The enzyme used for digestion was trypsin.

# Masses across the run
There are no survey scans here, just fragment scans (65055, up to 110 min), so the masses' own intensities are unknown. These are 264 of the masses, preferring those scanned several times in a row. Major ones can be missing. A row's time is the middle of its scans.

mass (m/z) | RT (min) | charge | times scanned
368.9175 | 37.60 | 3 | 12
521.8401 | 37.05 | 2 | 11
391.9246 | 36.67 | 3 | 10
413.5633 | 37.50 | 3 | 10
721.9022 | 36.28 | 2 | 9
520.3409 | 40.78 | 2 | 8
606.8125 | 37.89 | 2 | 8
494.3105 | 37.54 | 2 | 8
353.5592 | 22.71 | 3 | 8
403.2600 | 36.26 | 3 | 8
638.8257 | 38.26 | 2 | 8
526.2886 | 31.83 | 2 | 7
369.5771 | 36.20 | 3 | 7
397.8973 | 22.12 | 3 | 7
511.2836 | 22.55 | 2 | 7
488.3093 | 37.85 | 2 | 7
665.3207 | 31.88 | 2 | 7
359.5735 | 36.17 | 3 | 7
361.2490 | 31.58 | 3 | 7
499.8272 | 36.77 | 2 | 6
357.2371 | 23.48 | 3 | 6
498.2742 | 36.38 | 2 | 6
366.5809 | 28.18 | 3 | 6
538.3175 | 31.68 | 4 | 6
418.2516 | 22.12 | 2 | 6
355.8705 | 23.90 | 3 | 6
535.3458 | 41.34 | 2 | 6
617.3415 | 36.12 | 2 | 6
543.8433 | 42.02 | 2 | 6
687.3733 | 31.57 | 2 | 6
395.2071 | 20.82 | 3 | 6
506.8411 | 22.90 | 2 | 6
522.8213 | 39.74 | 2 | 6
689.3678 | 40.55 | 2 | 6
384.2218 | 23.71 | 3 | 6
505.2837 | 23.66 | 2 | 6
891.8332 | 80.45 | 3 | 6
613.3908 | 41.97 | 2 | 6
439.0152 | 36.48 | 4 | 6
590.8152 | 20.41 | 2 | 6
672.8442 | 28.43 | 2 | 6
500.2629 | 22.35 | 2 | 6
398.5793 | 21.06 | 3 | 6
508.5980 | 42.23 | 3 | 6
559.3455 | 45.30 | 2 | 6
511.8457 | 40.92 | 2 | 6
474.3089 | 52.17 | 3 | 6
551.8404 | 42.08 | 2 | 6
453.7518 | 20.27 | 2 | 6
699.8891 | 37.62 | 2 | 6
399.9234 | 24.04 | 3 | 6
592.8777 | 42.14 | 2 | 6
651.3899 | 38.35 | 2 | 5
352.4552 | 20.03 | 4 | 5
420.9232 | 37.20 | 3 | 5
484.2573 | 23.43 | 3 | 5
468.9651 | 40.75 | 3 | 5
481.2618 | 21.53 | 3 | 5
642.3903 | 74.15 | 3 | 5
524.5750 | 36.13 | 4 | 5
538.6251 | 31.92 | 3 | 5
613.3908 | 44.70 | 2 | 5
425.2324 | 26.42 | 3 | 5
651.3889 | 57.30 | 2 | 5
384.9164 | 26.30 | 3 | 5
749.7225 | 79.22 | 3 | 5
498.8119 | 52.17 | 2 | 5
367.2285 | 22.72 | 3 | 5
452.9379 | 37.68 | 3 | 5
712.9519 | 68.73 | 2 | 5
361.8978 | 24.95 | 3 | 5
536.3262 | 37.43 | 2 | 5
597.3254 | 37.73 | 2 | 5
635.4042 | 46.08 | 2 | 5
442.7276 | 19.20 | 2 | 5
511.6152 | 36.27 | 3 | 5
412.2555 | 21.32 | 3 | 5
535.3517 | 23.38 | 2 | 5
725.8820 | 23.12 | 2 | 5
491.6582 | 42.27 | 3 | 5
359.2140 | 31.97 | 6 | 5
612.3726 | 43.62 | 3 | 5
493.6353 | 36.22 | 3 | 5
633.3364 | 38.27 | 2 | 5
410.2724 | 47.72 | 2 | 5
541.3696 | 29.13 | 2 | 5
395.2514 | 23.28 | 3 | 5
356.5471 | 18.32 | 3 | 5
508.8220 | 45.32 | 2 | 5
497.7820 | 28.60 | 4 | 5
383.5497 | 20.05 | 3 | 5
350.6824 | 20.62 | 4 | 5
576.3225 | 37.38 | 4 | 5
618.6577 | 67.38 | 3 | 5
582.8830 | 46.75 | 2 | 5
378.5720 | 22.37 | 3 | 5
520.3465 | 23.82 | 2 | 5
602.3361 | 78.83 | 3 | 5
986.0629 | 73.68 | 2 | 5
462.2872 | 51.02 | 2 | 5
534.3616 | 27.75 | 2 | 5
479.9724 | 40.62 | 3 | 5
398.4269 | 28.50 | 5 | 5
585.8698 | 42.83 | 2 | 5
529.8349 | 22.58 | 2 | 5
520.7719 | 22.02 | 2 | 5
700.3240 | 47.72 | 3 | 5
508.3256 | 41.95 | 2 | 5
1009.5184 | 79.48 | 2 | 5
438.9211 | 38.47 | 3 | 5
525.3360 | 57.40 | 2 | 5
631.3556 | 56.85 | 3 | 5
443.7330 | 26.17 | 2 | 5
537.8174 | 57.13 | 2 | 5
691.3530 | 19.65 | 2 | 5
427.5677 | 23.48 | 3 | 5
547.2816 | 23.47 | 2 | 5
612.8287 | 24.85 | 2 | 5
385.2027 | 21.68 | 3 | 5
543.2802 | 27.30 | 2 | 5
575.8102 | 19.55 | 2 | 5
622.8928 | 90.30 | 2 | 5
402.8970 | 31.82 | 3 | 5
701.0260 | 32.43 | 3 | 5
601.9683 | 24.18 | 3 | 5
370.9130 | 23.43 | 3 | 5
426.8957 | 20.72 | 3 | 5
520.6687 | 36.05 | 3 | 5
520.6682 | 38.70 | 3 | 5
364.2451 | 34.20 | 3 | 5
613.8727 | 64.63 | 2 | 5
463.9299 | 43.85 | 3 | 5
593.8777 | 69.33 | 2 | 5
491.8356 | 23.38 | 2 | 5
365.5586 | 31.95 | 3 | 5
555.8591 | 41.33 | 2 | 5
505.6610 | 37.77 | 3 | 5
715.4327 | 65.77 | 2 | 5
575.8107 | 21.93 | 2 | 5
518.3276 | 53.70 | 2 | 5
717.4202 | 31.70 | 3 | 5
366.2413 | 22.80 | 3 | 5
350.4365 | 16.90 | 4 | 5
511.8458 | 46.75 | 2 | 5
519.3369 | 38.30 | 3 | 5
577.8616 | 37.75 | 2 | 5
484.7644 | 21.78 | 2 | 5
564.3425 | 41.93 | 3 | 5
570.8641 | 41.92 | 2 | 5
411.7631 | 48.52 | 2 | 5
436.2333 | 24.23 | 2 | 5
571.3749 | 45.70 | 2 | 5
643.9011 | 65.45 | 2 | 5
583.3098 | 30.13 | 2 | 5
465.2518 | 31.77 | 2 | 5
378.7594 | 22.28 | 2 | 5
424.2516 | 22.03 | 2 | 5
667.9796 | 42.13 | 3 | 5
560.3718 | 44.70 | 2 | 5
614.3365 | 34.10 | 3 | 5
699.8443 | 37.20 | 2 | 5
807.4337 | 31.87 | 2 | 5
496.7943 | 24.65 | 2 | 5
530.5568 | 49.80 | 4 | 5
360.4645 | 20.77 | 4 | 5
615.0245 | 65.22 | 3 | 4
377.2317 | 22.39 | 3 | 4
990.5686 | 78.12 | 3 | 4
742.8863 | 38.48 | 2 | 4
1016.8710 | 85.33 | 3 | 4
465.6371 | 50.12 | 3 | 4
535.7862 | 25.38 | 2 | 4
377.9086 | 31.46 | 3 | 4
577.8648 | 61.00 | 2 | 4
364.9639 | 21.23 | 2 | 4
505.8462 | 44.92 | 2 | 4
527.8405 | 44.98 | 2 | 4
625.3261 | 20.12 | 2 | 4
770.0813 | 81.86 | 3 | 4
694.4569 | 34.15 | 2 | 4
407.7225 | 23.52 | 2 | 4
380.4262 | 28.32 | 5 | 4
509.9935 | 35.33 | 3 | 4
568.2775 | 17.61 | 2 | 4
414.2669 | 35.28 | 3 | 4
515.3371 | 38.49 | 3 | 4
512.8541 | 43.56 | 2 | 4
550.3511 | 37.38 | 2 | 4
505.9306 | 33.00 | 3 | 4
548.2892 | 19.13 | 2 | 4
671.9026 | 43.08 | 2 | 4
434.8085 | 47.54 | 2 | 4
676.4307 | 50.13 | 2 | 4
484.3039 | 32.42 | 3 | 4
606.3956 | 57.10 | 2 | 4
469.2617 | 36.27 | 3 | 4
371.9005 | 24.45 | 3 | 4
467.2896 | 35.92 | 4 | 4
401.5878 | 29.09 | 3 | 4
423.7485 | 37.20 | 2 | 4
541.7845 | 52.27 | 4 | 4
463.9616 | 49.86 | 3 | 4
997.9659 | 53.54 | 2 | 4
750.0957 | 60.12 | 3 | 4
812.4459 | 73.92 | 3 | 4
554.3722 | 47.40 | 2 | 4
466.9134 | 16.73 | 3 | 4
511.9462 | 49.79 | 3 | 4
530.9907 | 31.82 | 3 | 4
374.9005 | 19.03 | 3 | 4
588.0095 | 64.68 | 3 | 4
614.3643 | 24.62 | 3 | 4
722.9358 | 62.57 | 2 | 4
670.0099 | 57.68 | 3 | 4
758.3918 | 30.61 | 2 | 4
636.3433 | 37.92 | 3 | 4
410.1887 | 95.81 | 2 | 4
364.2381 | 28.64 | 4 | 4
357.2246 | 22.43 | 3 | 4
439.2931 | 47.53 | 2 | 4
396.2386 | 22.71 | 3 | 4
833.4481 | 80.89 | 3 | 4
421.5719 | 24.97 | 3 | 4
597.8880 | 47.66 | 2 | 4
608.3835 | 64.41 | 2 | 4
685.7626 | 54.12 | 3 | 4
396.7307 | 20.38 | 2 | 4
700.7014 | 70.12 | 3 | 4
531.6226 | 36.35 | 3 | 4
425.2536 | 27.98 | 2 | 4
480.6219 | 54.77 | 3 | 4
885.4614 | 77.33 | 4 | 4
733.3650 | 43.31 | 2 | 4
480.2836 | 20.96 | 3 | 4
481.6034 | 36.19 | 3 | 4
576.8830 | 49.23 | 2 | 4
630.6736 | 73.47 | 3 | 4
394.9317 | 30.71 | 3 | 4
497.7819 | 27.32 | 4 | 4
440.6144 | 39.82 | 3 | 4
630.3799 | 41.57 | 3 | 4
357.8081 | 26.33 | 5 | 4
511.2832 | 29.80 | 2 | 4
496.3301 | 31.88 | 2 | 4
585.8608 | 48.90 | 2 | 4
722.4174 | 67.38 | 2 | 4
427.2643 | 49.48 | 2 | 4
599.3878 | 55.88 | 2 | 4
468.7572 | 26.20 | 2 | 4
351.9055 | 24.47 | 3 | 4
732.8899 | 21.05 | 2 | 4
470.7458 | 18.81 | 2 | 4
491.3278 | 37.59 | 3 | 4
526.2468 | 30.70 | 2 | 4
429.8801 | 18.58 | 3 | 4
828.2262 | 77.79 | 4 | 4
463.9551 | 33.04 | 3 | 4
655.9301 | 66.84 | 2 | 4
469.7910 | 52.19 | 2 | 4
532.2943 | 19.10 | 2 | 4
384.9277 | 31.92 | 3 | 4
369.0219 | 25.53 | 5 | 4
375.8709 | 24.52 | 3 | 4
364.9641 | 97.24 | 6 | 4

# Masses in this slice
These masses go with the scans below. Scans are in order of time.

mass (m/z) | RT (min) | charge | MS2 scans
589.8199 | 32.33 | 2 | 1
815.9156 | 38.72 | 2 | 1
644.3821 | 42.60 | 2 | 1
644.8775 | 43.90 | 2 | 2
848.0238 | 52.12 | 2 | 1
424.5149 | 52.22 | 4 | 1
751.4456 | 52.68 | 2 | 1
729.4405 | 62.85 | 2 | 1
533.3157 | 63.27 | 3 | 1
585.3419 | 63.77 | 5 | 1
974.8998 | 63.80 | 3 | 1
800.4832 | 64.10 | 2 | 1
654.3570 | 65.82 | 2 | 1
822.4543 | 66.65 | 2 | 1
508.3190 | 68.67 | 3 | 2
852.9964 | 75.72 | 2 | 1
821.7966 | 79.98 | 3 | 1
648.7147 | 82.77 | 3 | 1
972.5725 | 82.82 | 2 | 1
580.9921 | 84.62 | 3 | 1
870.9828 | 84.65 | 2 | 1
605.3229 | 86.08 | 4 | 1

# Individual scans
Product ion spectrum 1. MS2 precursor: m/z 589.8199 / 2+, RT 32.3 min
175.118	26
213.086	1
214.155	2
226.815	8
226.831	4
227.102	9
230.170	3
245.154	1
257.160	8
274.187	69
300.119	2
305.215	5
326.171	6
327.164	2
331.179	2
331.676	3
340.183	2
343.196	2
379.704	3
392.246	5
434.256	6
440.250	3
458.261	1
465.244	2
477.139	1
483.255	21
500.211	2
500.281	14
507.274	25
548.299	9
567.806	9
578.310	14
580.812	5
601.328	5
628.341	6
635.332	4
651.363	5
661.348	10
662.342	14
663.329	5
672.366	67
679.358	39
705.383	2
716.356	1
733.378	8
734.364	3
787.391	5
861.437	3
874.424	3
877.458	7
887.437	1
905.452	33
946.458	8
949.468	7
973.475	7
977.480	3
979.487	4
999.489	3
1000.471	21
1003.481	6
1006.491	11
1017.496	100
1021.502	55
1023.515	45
Fragment matches: {"y2": 274.187, "y6": 672.366, "b4": 679.358, "b6": 905.452, "y1": 175.118, "b2": 507.274, "y4-NH3": 483.255, "y4": 500.281, "b3": 578.310, "b4-H2O": 661.348, "PE internal": 227.102, "y2-NH3": 257.160, "a6": 877.458, "PEV internal": 326.171, "parent-H2O 2+": 580.812, "y7": 787.391, "cleaved tag": 305.215, "a4": 651.363, "b1": 392.246, "y5": 601.328, "b6-H2O": 887.437}
Plausible peptides:
- [+304.2071]-SDATPEVR | 99%

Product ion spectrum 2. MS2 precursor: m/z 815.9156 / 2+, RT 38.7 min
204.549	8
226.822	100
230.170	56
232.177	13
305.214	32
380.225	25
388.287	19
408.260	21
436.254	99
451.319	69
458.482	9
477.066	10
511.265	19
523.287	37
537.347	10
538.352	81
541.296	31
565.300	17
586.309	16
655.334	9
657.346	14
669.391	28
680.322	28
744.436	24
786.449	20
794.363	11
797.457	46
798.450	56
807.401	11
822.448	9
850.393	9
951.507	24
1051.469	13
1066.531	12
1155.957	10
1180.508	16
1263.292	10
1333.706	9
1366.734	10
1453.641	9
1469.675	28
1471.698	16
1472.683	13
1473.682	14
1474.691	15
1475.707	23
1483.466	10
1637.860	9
Fragment matches: {"b1": 436.254, "y1": 451.319, "cleaved tag": 305.214, "b3": 680.322, "y5": 951.507, "a1": 408.260, "b2": 565.300, "b7": 1180.508, "b6": 1051.469, "y6": 1066.531, "b4": 794.363, "parent-NH3 2+": 807.401}
Plausible peptides:
- [+304.2071]-MEN[+0.9840]NQEEK[+304.2071] | 99%

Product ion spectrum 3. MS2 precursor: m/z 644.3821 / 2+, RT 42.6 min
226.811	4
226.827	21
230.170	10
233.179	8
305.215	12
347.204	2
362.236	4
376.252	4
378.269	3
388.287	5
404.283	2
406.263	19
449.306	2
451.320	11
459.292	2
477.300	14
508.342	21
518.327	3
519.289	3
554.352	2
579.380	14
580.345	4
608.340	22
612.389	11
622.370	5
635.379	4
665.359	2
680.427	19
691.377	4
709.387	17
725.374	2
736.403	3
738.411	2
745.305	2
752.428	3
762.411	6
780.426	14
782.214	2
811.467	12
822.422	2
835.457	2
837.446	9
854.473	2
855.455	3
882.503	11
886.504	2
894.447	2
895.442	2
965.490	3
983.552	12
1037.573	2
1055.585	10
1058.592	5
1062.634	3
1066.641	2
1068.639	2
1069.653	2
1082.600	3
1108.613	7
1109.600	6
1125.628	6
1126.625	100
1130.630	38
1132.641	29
Fragment matches: {"b3": 608.340, "y2": 508.342, "b1": 406.263, "y4": 680.427, "b4": 709.387, "b2": 477.300, "y3": 579.380, "b5": 780.426, "cleaved tag": 305.215, "y5": 811.467, "y6": 882.503, "y1": 451.320, "b6": 837.446, "b5-H2O": 762.411, "a3": 580.345, "parent-H2O 2+": 635.379, "b4-H2O": 691.377, "a5": 752.428, "a1": 378.269, "a2": 449.306, "b2-H2O": 459.292}
Plausible peptides:
- [+304.2071]-TAMTAGK[+304.2071] | 99%

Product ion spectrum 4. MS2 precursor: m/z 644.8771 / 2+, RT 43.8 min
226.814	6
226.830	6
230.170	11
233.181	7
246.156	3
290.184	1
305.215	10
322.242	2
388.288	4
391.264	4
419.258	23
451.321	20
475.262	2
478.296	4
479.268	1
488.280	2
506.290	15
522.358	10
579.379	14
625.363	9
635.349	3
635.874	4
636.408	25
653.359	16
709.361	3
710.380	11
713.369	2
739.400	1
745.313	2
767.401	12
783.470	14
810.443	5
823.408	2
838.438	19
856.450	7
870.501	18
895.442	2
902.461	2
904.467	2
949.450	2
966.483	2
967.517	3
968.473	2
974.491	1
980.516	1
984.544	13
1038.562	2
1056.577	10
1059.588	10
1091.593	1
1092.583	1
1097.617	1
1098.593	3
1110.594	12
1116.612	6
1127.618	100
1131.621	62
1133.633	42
Fragment matches: {"b1": 419.258, "y1": 451.321, "b6": 838.438, "y6": 870.501, "b3": 653.359, "b2": 506.290, "y5": 783.470, "y3": 579.379, "b5": 767.401, "b4": 710.380, "y2": 522.358, "cleaved tag": 305.215, "a3": 625.363, "a6": 810.443, "a2": 478.296, "parent-H2O 2+": 635.874, "a1": 391.264, "b3-H2O": 635.349, "b2-H2O": 488.280}
Plausible peptides:
- [+304.2071]-NSFGGAK[+304.2071] | 99%

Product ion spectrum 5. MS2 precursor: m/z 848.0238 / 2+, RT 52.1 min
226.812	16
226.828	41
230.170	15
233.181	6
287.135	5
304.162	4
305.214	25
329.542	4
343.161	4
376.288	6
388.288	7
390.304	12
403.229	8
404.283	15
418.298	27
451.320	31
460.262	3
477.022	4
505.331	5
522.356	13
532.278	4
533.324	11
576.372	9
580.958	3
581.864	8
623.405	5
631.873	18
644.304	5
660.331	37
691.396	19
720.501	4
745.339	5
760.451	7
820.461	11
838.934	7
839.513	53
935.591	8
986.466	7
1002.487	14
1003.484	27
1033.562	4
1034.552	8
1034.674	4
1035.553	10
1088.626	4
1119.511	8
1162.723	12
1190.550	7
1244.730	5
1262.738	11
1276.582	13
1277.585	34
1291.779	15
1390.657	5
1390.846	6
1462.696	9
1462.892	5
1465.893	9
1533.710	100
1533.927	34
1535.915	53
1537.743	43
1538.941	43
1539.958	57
Fragment matches: {"parent-NH3 2+": 839.513, "y1": 451.320, "cleaved tag": 305.214, "b1": 404.283, "y7": 1162.723, "b2": 533.324, "y5": 935.591, "y7 2+": 581.864, "b4": 760.451, "a1": 376.288, "a2": 505.331, "b8": 1244.730, "y6": 1034.674, "y3": 720.501, "b7": 1088.626}
Plausible peptides:
- [+304.2071]-VEQVTNLRK[+304.2071] | 99%

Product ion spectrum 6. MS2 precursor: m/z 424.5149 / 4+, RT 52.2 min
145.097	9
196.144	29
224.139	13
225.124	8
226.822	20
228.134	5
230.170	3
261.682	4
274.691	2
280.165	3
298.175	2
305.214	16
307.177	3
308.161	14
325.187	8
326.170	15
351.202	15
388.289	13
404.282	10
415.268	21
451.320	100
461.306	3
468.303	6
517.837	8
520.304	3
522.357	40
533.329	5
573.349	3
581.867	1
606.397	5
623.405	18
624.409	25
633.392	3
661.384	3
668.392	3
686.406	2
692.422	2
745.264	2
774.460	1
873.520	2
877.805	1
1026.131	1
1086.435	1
Same neutral mass as scan 5, at another charge and at about the same time. The peaks in common include scan 5's b1, b2, y1 and y7 2+.
Fragment matches: {"y1": 451.320, "cleaved tag": 305.214, "b1": 404.282, "y6 2+": 517.837, "y5 2+": 468.303, "b2": 533.329, "b3": 661.384, "a3": 633.392, "y7-NH3 2+": 573.349, "y7 2+": 581.867}
Plausible peptides:
- [+304.2071]-VEQVTNLRK[+304.2071] | 99%

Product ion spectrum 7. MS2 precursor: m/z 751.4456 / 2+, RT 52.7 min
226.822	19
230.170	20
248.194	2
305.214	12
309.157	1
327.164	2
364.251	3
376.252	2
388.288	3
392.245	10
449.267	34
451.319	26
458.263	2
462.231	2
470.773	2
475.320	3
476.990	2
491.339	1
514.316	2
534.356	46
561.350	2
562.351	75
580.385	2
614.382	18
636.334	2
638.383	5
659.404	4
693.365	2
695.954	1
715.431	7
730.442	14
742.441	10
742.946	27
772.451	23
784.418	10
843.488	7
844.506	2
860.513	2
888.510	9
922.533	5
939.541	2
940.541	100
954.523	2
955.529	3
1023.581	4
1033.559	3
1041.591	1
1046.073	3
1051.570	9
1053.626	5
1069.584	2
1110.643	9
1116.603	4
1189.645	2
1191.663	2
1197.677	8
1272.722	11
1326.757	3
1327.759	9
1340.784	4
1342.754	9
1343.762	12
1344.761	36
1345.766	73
Fragment matches: {"y6": 940.541, "b3": 562.351, "a3": 534.356, "b2": 449.267, "y1": 451.319, "y4": 772.451, "y2": 614.382, "b5": 730.442, "cleaved tag": 305.214, "b1": 392.245, "parent-H2O 2+": 742.441, "b8": 1051.570, "b7": 888.510, "y8": 1110.643, "y5": 843.488, "y3": 715.431, "y7": 1053.626, "y6-H2O": 922.533, "b4": 659.404, "a8": 1023.581, "a1": 364.251, "b8-H2O": 1033.559, "a7": 860.513, "y6 2+": 470.773, "PAGT internal": 327.164}
Plausible peptides:
- [+304.2071]-SGLPAGTYK[+304.2071] | 99%

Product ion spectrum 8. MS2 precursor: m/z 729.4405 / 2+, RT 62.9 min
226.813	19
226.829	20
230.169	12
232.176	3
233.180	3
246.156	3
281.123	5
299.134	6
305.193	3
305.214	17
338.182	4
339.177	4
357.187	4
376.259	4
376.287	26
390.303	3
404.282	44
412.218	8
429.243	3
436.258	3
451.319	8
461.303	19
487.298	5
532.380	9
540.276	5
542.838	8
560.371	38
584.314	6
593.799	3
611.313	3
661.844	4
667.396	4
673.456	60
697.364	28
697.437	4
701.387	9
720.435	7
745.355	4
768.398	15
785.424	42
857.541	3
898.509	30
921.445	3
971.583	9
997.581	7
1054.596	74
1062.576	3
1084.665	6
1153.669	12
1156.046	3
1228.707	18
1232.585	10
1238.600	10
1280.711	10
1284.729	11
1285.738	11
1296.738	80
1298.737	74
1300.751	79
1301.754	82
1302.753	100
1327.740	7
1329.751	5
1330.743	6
Fragment matches: {"y10": 1054.596, "b4": 673.456, "b1": 404.282, "y7": 785.424, "b3": 560.371, "y8": 898.509, "a1": 376.287, "b2": 461.303, "cleaved tag": 305.214, "y7-NH3": 768.398, "a3": 532.380, "b7": 971.583, "LPSN internal": 412.218, "parent-H2O 2+": 720.435, "y9": 997.581, "PSN internal": 299.134, "y5-NH3": 584.314, "b8": 1084.665, "PSNLQ internal": 540.276, "y4": 487.298, "PSN-H2O internal": 281.123, "y3-NH3": 357.187, "PSNLQA internal": 611.313, "b6": 857.541, "y2": 246.156}
Plausible peptides:
- [+304.2071]-VGVLPSNLQAR | 99%

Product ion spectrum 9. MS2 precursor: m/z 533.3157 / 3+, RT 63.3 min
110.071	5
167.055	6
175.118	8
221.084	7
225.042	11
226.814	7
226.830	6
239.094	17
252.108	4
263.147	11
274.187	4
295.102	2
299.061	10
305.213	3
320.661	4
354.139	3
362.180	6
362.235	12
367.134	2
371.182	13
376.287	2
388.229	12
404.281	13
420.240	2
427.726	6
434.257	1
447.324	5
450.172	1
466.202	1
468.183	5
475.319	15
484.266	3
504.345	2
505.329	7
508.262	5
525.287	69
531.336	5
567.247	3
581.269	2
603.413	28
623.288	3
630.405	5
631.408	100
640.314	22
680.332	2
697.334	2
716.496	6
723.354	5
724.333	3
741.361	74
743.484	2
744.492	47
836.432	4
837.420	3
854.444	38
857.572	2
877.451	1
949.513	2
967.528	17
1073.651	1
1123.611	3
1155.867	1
Fragment matches: {"b4": 631.408, "y6": 741.361, "y4": 525.287, "b5": 744.492, "y7": 854.444, "a4": 603.413, "y5": 640.314, "y8": 967.528, "b2": 475.319, "y6 2+": 371.182, "b1": 362.235, "y3": 388.229, "y4 2+": 263.147, "y1": 175.118, "y7 2+": 427.726, "y6-H2O 2+": 362.180, "a5": 716.496, "TDHN internal": 468.183, "a2": 447.324, "imm. H": 110.071, "y4-NH3": 508.262, "y6-H2O": 723.354, "y5 2+": 320.661, "y2": 274.187, "HN internal": 252.108, "y7-H2O": 836.432, "cleaved tag": 305.213, "y6-NH3": 724.333, "y10": 1123.611, "TDH internal": 354.139, "y7-NH3": 837.420, "y8 2+": 484.266, "y5-NH3": 623.288, "DHN internal": 367.134, "b6": 857.572, "y8-H2O": 949.513, "a3": 504.345, "b8": 1073.651, "DHNV internal": 466.202}
Plausible peptides:
- [+304.2071]-GLGVLITDHNVR | 80%
- [+304.2071]-GIGVLITDHNVR | 15%

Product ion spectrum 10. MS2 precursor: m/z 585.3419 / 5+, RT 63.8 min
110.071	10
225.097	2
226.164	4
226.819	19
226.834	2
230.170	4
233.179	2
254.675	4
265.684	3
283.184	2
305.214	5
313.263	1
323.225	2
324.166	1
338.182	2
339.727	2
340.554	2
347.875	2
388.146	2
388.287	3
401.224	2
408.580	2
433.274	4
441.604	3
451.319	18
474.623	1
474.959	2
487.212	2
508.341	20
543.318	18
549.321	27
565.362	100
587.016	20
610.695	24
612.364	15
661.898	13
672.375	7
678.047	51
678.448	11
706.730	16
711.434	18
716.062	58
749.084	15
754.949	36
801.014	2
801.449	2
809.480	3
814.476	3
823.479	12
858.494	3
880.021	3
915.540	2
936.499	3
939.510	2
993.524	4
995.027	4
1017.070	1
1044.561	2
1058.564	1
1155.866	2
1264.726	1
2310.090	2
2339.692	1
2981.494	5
Fragment matches: {"y3": 565.362, "b15 3+": 716.062, "b14 3+": 678.047, "b9 2+": 754.949, "b10 3+": 549.321, "b12 3+": 610.695, "b11 3+": 587.016, "y2": 508.341, "b8 2+": 711.434, "y1": 451.319, "b6 2+": 612.364, "b16 3+": 749.084, "b7 2+": 661.898, "b10 2+": 823.479, "y4": 678.448, "imm. H": 110.071, "cleaved tag": 305.214, "y2 2+": 254.675, "y1 2+": 226.164, "b1": 433.274, "b10-H2O 2+": 814.476, "b11 2+": 880.021, "y4 2+": 339.727, "b12 2+": 915.540, "SH internal": 225.097, "y3 2+": 283.184, "SHI internal": 338.182, "ASDN internal": 388.146, "VSH internal": 324.166}
Plausible peptides:
- [+304.2071]-QATK[+304.2071]GEVVSHIASDNVLGGK[+304.2071] | 99%

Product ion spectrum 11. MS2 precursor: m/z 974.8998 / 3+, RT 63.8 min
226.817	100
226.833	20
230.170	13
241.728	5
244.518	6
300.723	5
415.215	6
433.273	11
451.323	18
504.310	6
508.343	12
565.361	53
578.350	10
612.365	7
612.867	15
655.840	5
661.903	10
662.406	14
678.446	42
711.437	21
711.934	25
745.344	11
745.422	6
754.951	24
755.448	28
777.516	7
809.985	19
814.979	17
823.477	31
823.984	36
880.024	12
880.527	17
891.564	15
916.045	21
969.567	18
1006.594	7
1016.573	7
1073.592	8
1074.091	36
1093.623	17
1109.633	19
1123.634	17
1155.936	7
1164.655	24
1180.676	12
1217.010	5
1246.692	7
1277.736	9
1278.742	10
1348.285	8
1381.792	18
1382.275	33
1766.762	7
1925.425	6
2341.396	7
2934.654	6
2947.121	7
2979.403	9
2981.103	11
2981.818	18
Same neutral mass as scan 10, at another charge and at about the same time. Recurring here: scan 10's b8 2+, b9 2+, b10 2+, b11 2+, y1, y2, y3 and y4.
Fragment matches: {"y3": 565.361, "y4": 678.446, "b10 2+ M+1": 823.984, "b10 2+": 823.477, "b9 2+ M+1": 755.448, "b8 2+ M+1": 711.934, "b9 2+": 754.951, "y9": 1164.655, "b8 2+": 711.437, "y1": 451.323, "b11 2+ M+1": 880.527, "y8": 1093.623, "b10-NH3 2+": 814.979, "y6": 891.564, "b7 2+ M+1": 662.406, "b11 2+": 880.024, "y2": 508.343, "b1": 433.273, "y10 M+1": 1278.742, "b7 2+": 661.903, "y10": 1277.736, "b15 2+": 1073.592, "b6 2+": 612.365, "y7": 1006.594, "b14 2+": 1016.573, "y5": 777.516, "b2": 504.310}
Plausible peptides:
- [+304.2071]-QATK[+304.2071]GEVVSHIASDNVLGGK[+304.2071] | 99%

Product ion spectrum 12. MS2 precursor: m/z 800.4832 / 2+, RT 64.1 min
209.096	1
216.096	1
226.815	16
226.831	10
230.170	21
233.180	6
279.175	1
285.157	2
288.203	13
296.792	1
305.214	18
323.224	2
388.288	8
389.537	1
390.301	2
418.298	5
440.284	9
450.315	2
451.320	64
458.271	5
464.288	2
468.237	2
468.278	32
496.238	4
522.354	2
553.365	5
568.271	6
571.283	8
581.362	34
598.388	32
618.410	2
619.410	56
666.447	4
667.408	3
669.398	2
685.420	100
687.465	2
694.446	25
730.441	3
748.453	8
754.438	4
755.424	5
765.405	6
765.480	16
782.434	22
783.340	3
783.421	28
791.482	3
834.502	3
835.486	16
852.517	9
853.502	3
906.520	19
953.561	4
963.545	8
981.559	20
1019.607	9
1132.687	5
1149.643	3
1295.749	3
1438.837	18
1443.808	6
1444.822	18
Fragment matches: {"y1": 451.320, "y3": 619.410, "b2": 581.362, "b1": 468.278, "b3": 694.446, "b6": 981.559, "y6": 906.520, "cleaved tag": 305.214, "y5": 835.486, "b4": 765.480, "b5": 852.517, "a1": 440.284, "y7": 1019.607, "b6-H2O": 963.545, "y4": 748.453, "y8": 1132.687, "a2": 553.365, "a3": 666.447, "a6": 953.561, "y4-H2O": 730.441, "b5-H2O": 834.502, "b8": 1149.643, "parent-H2O 2+": 791.482, "y2": 522.354}
Plausible peptides:
- [+304.2071]-YLIASEPAK[+304.2071] | 99%

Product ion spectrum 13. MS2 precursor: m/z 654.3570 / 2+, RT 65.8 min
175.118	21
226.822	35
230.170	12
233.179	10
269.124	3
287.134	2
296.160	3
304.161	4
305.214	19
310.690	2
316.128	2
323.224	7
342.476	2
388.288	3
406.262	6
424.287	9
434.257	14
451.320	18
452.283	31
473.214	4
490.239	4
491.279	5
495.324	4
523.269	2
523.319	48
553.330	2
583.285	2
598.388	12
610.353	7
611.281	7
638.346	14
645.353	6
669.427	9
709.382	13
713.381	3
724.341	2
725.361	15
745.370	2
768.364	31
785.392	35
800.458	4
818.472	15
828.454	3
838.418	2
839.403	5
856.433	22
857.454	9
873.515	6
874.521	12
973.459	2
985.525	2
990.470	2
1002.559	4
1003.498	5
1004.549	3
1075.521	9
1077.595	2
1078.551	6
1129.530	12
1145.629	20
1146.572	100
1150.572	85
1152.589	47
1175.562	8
Fragment matches: {"b2": 523.319, "y6": 785.392, "b1": 452.283, "y6-NH3": 768.364, "y7": 856.433, "y1": 175.118, "cleaved tag": 305.214, "b5": 818.472, "a1": 424.287, "PPTWE internal": 611.281, "parent-H2O 2+": 645.353, "y7-NH3": 839.403, "y3-NH3": 473.214, "a2": 495.324, "y3": 490.239, "b5-H2O": 800.458, "y2": 304.161, "PPT internal": 296.160, "b6": 1004.549, "y7-H2O": 838.418, "y2-NH3": 287.134}
Plausible peptides:
- [+304.2071]-FAPPTWER | 99%

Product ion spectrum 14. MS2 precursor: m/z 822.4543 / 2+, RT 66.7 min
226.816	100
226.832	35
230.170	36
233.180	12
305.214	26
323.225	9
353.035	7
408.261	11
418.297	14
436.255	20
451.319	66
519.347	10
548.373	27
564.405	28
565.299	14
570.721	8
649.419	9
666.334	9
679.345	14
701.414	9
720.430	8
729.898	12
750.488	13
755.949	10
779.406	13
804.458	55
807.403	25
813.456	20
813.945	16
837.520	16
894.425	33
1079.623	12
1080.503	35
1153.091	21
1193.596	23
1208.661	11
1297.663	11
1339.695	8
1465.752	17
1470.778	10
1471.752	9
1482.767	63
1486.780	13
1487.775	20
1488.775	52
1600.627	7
Fragment matches: {"y1": 451.319, "b6": 1080.503, "b5": 894.425, "y2": 564.405, "cleaved tag": 305.214, "b4": 807.403, "b7": 1193.596, "b1": 436.255, "parent-H2O 2+": 813.456, "y4": 837.520, "parent-NH3 2+": 813.945, "b3": 679.345, "b2": 565.299, "y3": 750.488, "a4": 779.406, "y6": 1079.623, "a1": 408.261, "y7": 1208.661}
Plausible peptides:
- [+304.2071]-MENQSWLK[+304.2071] | 99%

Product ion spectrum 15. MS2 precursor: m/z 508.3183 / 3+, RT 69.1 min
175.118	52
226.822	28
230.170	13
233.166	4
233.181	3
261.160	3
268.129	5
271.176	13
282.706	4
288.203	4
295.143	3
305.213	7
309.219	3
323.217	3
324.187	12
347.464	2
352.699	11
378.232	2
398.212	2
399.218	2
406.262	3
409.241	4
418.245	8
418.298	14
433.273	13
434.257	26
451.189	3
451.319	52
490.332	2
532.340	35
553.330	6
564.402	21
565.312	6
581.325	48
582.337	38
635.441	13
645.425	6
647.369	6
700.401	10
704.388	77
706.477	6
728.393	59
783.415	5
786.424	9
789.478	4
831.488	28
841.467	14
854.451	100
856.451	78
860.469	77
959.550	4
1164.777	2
Fragment matches: {"b4": 704.388, "y1": 451.319, "b2": 532.340, "y2": 564.402, "b1": 418.298, "y3": 635.441, "cleaved tag": 305.213, "b3": 647.369, "y4": 706.477, "y8 2+": 553.330, "b7": 959.550, "y2 2+": 282.706}
Plausible peptides:
- [+304.2071]-INDGLAAIK[+304.2071] | 99%

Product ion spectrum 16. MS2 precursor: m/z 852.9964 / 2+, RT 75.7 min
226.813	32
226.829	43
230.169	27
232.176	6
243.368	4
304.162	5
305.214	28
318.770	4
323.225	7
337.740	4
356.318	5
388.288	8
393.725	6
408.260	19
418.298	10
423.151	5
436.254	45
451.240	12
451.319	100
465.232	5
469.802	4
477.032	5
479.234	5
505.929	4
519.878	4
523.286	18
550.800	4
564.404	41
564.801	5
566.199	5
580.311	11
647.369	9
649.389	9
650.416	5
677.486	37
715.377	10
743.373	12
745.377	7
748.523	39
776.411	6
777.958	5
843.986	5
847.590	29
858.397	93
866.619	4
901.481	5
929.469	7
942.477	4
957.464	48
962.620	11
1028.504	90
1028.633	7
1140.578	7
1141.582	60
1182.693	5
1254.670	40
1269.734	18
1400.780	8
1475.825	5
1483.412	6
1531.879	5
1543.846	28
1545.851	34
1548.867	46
Fragment matches: {"y1": 451.319, "b5": 858.397, "b7": 1028.504, "b8": 1141.582, "b6": 957.464, "b1": 436.254, "y2": 564.404, "b9": 1254.670, "y4": 748.523, "y3": 677.486, "y5": 847.590, "cleaved tag": 305.214, "a1": 408.260, "b2": 523.286, "y9": 1269.734, "b4": 743.373, "y6": 962.620, "b3": 580.311, "a4": 715.377, "a6": 929.469, "parent-H2O 2+": 843.986, "SGYD internal": 423.151}
Plausible peptides:
- [+304.2071]-MSGYDVALIK[+304.2071] | 99%

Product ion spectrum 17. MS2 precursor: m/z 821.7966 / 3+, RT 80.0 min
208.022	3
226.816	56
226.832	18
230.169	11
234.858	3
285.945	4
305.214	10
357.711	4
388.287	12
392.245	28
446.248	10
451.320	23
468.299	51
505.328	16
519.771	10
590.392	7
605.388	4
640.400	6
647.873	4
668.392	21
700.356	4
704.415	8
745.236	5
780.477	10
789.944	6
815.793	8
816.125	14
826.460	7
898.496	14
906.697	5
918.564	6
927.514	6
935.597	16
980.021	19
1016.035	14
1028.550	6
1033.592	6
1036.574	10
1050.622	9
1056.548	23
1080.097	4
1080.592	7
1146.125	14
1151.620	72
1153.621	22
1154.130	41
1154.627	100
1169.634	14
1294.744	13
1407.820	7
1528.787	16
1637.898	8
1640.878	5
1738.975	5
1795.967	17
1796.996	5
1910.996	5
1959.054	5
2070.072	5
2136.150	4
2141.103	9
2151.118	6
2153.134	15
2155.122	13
Fragment matches: {"b8-H2O": 1151.620, "y5 2+": 468.299, "b1": 392.245, "y1": 451.320, "b7": 1056.548, "b3": 668.392, "y14 2+": 980.021, "y13": 1795.967, "b11": 1528.787, "y5": 935.597, "b2": 505.328, "y13 2+": 898.496, "b8": 1169.634, "parent-NH3 3+": 816.125, "y8": 1294.744, "cleaved tag": 305.214, "y15 2+": 1036.574, "y6": 1050.622, "y11": 1637.898, "y9 2+": 704.415, "parent-H2O 3+": 815.793, "y2-NH3": 590.392, "y9": 1407.820, "b5": 826.460, "b6": 927.514, "a3": 640.400, "y6-NH3": 1033.592, "a7": 1028.550, "y5-NH3": 918.564, "y14": 1959.054, "y12": 1738.975, "y8 2+": 647.873}
Plausible peptides:
- [+304.2071]-SLYGTTEIMLDQSIRK[+304.2071] | 99%

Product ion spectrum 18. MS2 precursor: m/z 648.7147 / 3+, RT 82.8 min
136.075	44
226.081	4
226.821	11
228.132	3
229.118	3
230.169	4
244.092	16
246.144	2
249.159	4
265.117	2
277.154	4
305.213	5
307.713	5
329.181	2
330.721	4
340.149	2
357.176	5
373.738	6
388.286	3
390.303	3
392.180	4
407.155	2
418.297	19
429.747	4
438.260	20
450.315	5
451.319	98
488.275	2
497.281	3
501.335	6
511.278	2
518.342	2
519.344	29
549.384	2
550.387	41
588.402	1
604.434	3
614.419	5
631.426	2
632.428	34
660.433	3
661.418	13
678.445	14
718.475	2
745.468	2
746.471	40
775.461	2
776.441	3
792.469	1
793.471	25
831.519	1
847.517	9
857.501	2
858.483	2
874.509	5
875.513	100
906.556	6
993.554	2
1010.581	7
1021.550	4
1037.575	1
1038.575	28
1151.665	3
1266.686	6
Fragment matches: {"b5": 875.513, "y1": 451.319, "imm. Y": 136.075, "y2": 550.387, "b4": 746.471, "b3": 632.428, "b2": 519.344, "b6": 1038.575, "y4": 793.471, "b1": 418.297, "NE internal": 244.092, "y3": 678.445, "y3-NH3": 661.418, "a5": 847.517, "a6": 1010.581, "b2-H2O": 501.335, "y5": 906.556, "b8": 1266.686, "LNE internal": 357.176, "cleaved tag": 305.213, "b3-H2O": 614.419, "YL-CO internal": 249.159, "NE-H2O internal": 226.081, "b6-NH3": 1021.550, "YLD internal": 392.180, "YL internal": 277.154, "LD internal": 229.118, "a3": 604.434, "b7": 1151.665, "LN internal": 228.132, "a1": 390.303, "y3-H2O": 660.433, "y4-NH3": 776.441, "b5-NH3": 858.483, "TLN internal": 329.181, "NEY internal": 407.155, "y4-H2O": 775.461, "a4": 718.475, "b5-H2O": 857.501}
Plausible peptides:
- [+304.2071]-LTLNEYLDQVK[+304.2071] | 99%

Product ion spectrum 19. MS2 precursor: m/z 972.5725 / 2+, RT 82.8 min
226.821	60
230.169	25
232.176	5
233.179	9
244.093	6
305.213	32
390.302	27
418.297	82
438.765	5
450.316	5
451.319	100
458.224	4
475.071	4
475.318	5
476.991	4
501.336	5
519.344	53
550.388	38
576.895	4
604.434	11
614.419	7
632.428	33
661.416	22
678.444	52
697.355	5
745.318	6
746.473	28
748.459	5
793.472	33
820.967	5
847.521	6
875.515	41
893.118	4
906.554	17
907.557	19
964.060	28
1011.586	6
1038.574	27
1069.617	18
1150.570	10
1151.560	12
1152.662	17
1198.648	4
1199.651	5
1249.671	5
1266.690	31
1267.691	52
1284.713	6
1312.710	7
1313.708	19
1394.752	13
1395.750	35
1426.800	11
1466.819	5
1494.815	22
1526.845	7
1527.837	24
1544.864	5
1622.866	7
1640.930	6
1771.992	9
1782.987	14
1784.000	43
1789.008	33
The same neutral mass as scan 18, at another charge and at about the same time. The peaks in common include scan 18's b5, b6, b8, y1, y2, y3, y4 and y5.
Fragment matches: {"y1": 451.319, "b1": 418.297, "b2": 519.344, "y3": 678.444, "b5": 875.515, "y2": 550.388, "y4": 793.472, "b3": 632.428, "cleaved tag": 305.213, "b8": 1266.690, "b4": 746.473, "parent-NH3 2+": 964.060, "a1": 390.302, "b6": 1038.574, "y3-NH3": 661.416, "y5 M+1": 907.557, "y6": 1069.617, "y5": 906.554, "b9": 1394.752, "a3": 604.434, "b3-H2O": 614.419, "y10": 1526.845, "y8": 1312.710, "a5": 847.521, "NE internal": 244.093, "b8-NH3": 1249.671, "b2-H2O": 501.336, "y7 M+1": 1199.651, "TLNE internal": 458.224, "y7": 1198.648}
Plausible peptides:
- [+304.2071]-LTLNEYLDQVK[+304.2071] | 99%

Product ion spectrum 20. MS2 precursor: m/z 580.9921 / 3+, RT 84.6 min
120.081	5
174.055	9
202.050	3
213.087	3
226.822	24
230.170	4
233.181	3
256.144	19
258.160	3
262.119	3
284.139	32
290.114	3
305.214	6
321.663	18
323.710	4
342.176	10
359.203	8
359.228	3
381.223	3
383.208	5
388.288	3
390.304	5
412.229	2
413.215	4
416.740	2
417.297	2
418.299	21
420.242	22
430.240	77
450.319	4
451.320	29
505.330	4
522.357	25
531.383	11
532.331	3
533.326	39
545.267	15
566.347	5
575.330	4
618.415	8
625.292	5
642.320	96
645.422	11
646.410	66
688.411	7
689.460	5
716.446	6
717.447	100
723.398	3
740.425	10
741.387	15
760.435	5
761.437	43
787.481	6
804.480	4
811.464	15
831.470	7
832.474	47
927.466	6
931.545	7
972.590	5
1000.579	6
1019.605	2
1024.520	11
Fragment matches: {"b4": 717.447, "y6": 642.320, "y4": 430.240, "b3": 646.410, "b2": 533.326, "PW internal": 284.139, "b1": 420.242, "PW-CO internal": 256.144, "y6 2+": 321.663, "y5": 545.267, "y7": 741.387, "y9": 1024.520, "y3-NH3": 342.176, "y3": 359.203, "a3": 618.415, "b6": 1000.579, "y8": 927.466, "cleaved tag": 305.214, "y6-NH3": 625.292, "PWV internal": 383.208, "a2": 505.330, "y4-NH3": 413.215, "PD internal": 213.087, "y4-H2O": 412.229}
Plausible peptides:
- [+304.2071]-DLLAPWVPDAPSR | 99%

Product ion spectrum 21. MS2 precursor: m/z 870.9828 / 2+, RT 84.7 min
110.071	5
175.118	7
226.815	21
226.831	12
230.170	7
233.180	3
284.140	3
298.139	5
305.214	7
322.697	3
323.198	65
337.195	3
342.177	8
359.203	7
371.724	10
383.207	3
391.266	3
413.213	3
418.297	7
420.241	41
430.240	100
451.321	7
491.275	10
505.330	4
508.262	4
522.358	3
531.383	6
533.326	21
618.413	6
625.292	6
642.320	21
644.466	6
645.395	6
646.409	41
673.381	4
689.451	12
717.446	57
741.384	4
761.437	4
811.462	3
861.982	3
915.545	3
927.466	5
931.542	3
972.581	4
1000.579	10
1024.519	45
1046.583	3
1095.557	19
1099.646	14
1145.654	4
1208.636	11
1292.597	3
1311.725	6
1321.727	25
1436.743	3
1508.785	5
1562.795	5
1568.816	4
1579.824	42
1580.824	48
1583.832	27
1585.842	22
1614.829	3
Same neutral mass as scan 20, in a different charge state and at about the same time. Recurring here: that scan's b4, b6, y3, y4, y6, y7, y8 and y9.
Fragment matches: {"y4": 430.240, "b4": 717.446, "y9": 1024.519, "b3": 646.409, "b1": 420.241, "y12": 1321.727, "y6": 642.320, "b2": 533.326, "y10": 1095.557, "b7": 1099.646, "a4": 689.451, "y11": 1208.636, "b6": 1000.579, "y3-NH3": 342.177, "y3": 359.203, "y1": 175.118, "cleaved tag": 305.214, "a3": 618.413, "y6-NH3": 625.292, "b9": 1311.725, "y8": 927.466, "a2": 505.330, "y7": 741.384, "a6": 972.581, "PWV internal": 383.207, "y4-NH3": 413.213, "PW internal": 284.140, "parent-H2O 2+": 861.982}
Plausible peptides:
- [+304.2071]-DLLAPWVPDAPSR | 99%

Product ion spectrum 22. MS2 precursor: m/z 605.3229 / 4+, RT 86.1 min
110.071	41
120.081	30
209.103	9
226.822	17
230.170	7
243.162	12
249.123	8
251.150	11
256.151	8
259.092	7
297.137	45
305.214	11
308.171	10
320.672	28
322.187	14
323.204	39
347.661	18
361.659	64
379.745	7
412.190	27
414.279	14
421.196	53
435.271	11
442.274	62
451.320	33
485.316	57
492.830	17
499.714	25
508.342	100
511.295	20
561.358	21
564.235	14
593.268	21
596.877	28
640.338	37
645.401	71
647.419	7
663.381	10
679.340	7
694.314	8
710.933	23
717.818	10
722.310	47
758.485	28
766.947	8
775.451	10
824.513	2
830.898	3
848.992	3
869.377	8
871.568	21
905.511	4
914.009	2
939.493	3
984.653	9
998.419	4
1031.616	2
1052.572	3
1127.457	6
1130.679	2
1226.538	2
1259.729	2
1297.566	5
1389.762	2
Fragment matches: {"y2": 508.342, "y3": 645.401, "b3 2+": 361.659, "b1": 442.274, "b3": 722.310, "b2 2+": 297.137, "imm. H": 110.071, "y3 2+": 323.204, "y1": 451.320, "imm. F": 120.081, "y8 2+": 596.877, "y4": 758.485, "b5 2+": 499.714, "y10 2+": 710.933, "y7 2+": 561.358, "y5": 871.568, "b2": 593.268, "y6 2+": 492.830, "AHL internal": 322.187, "b6 2+": 564.235, "a1": 414.279, "AHLL internal": 435.271, "cleaved tag": 305.214, "HL internal": 251.150, "y11 2+": 775.451, "b9 2+": 717.818, "VAH internal": 308.171, "AH internal": 209.103, "y6": 984.653, "a3": 694.314, "b4": 869.377, "y11-NH3 2+": 766.947, "y4 2+": 379.745, "EE internal": 259.092, "b6": 1127.457, "b8": 1297.566, "b5": 998.419, "b11 2+": 830.898, "y12 2+": 848.992, "b7": 1226.538}
Plausible peptides:
- [+304.2071]-HC[+47.9847]EFEEVAHLLIHGK[+304.2071] | 90%

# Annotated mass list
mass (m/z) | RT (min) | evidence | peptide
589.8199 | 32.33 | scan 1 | [+304.2071]-SDATPEVR
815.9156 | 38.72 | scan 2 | [+304.2071]-MEN[+0.9840]NQEEK[+304.2071]
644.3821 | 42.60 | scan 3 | [+304.2071]-TAMTAGK[+304.2071]
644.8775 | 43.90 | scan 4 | [+304.2071]-NSFGGAK[+304.2071]
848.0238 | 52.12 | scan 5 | [+304.2071]-VEQVTNLRK[+304.2071]
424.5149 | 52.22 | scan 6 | [+304.2071]-VEQVTNLRK[+304.2071]
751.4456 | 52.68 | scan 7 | [+304.2071]-SGLPAGTYK[+304.2071]
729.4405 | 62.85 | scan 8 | [+304.2071]-VGVLPSNLQAR
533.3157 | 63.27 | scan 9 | [+304.2071]-GLGVLITDHNVR (I or L uncertain)
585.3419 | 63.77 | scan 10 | [+304.2071]-QATK[+304.2071]GEVVSHIASDNVLGGK[+304.2071]
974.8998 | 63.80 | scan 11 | [+304.2071]-QATK[+304.2071]GEVVSHIASDNVLGGK[+304.2071]
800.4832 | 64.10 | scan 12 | [+304.2071]-YLIASEPAK[+304.2071]
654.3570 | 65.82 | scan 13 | [+304.2071]-FAPPTWER
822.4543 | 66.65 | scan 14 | [+304.2071]-MENQSWLK[+304.2071]
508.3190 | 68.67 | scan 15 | [+304.2071]-INDGLAAIK[+304.2071]
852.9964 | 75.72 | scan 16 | [+304.2071]-MSGYDVALIK[+304.2071]
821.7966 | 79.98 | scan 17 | [+304.2071]-SLYGTTEIMLDQSIRK[+304.2071]
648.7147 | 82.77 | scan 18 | [+304.2071]-LTLNEYLDQVK[+304.2071]
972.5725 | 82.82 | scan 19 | [+304.2071]-LTLNEYLDQVK[+304.2071]
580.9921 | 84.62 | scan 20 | [+304.2071]-DLLAPWVPDAPSR
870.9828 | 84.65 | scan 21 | [+304.2071]-DLLAPWVPDAPSR
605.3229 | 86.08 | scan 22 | [+304.2071]-HC[+47.9847]EFEEVAHLLIHGK[+304.2071]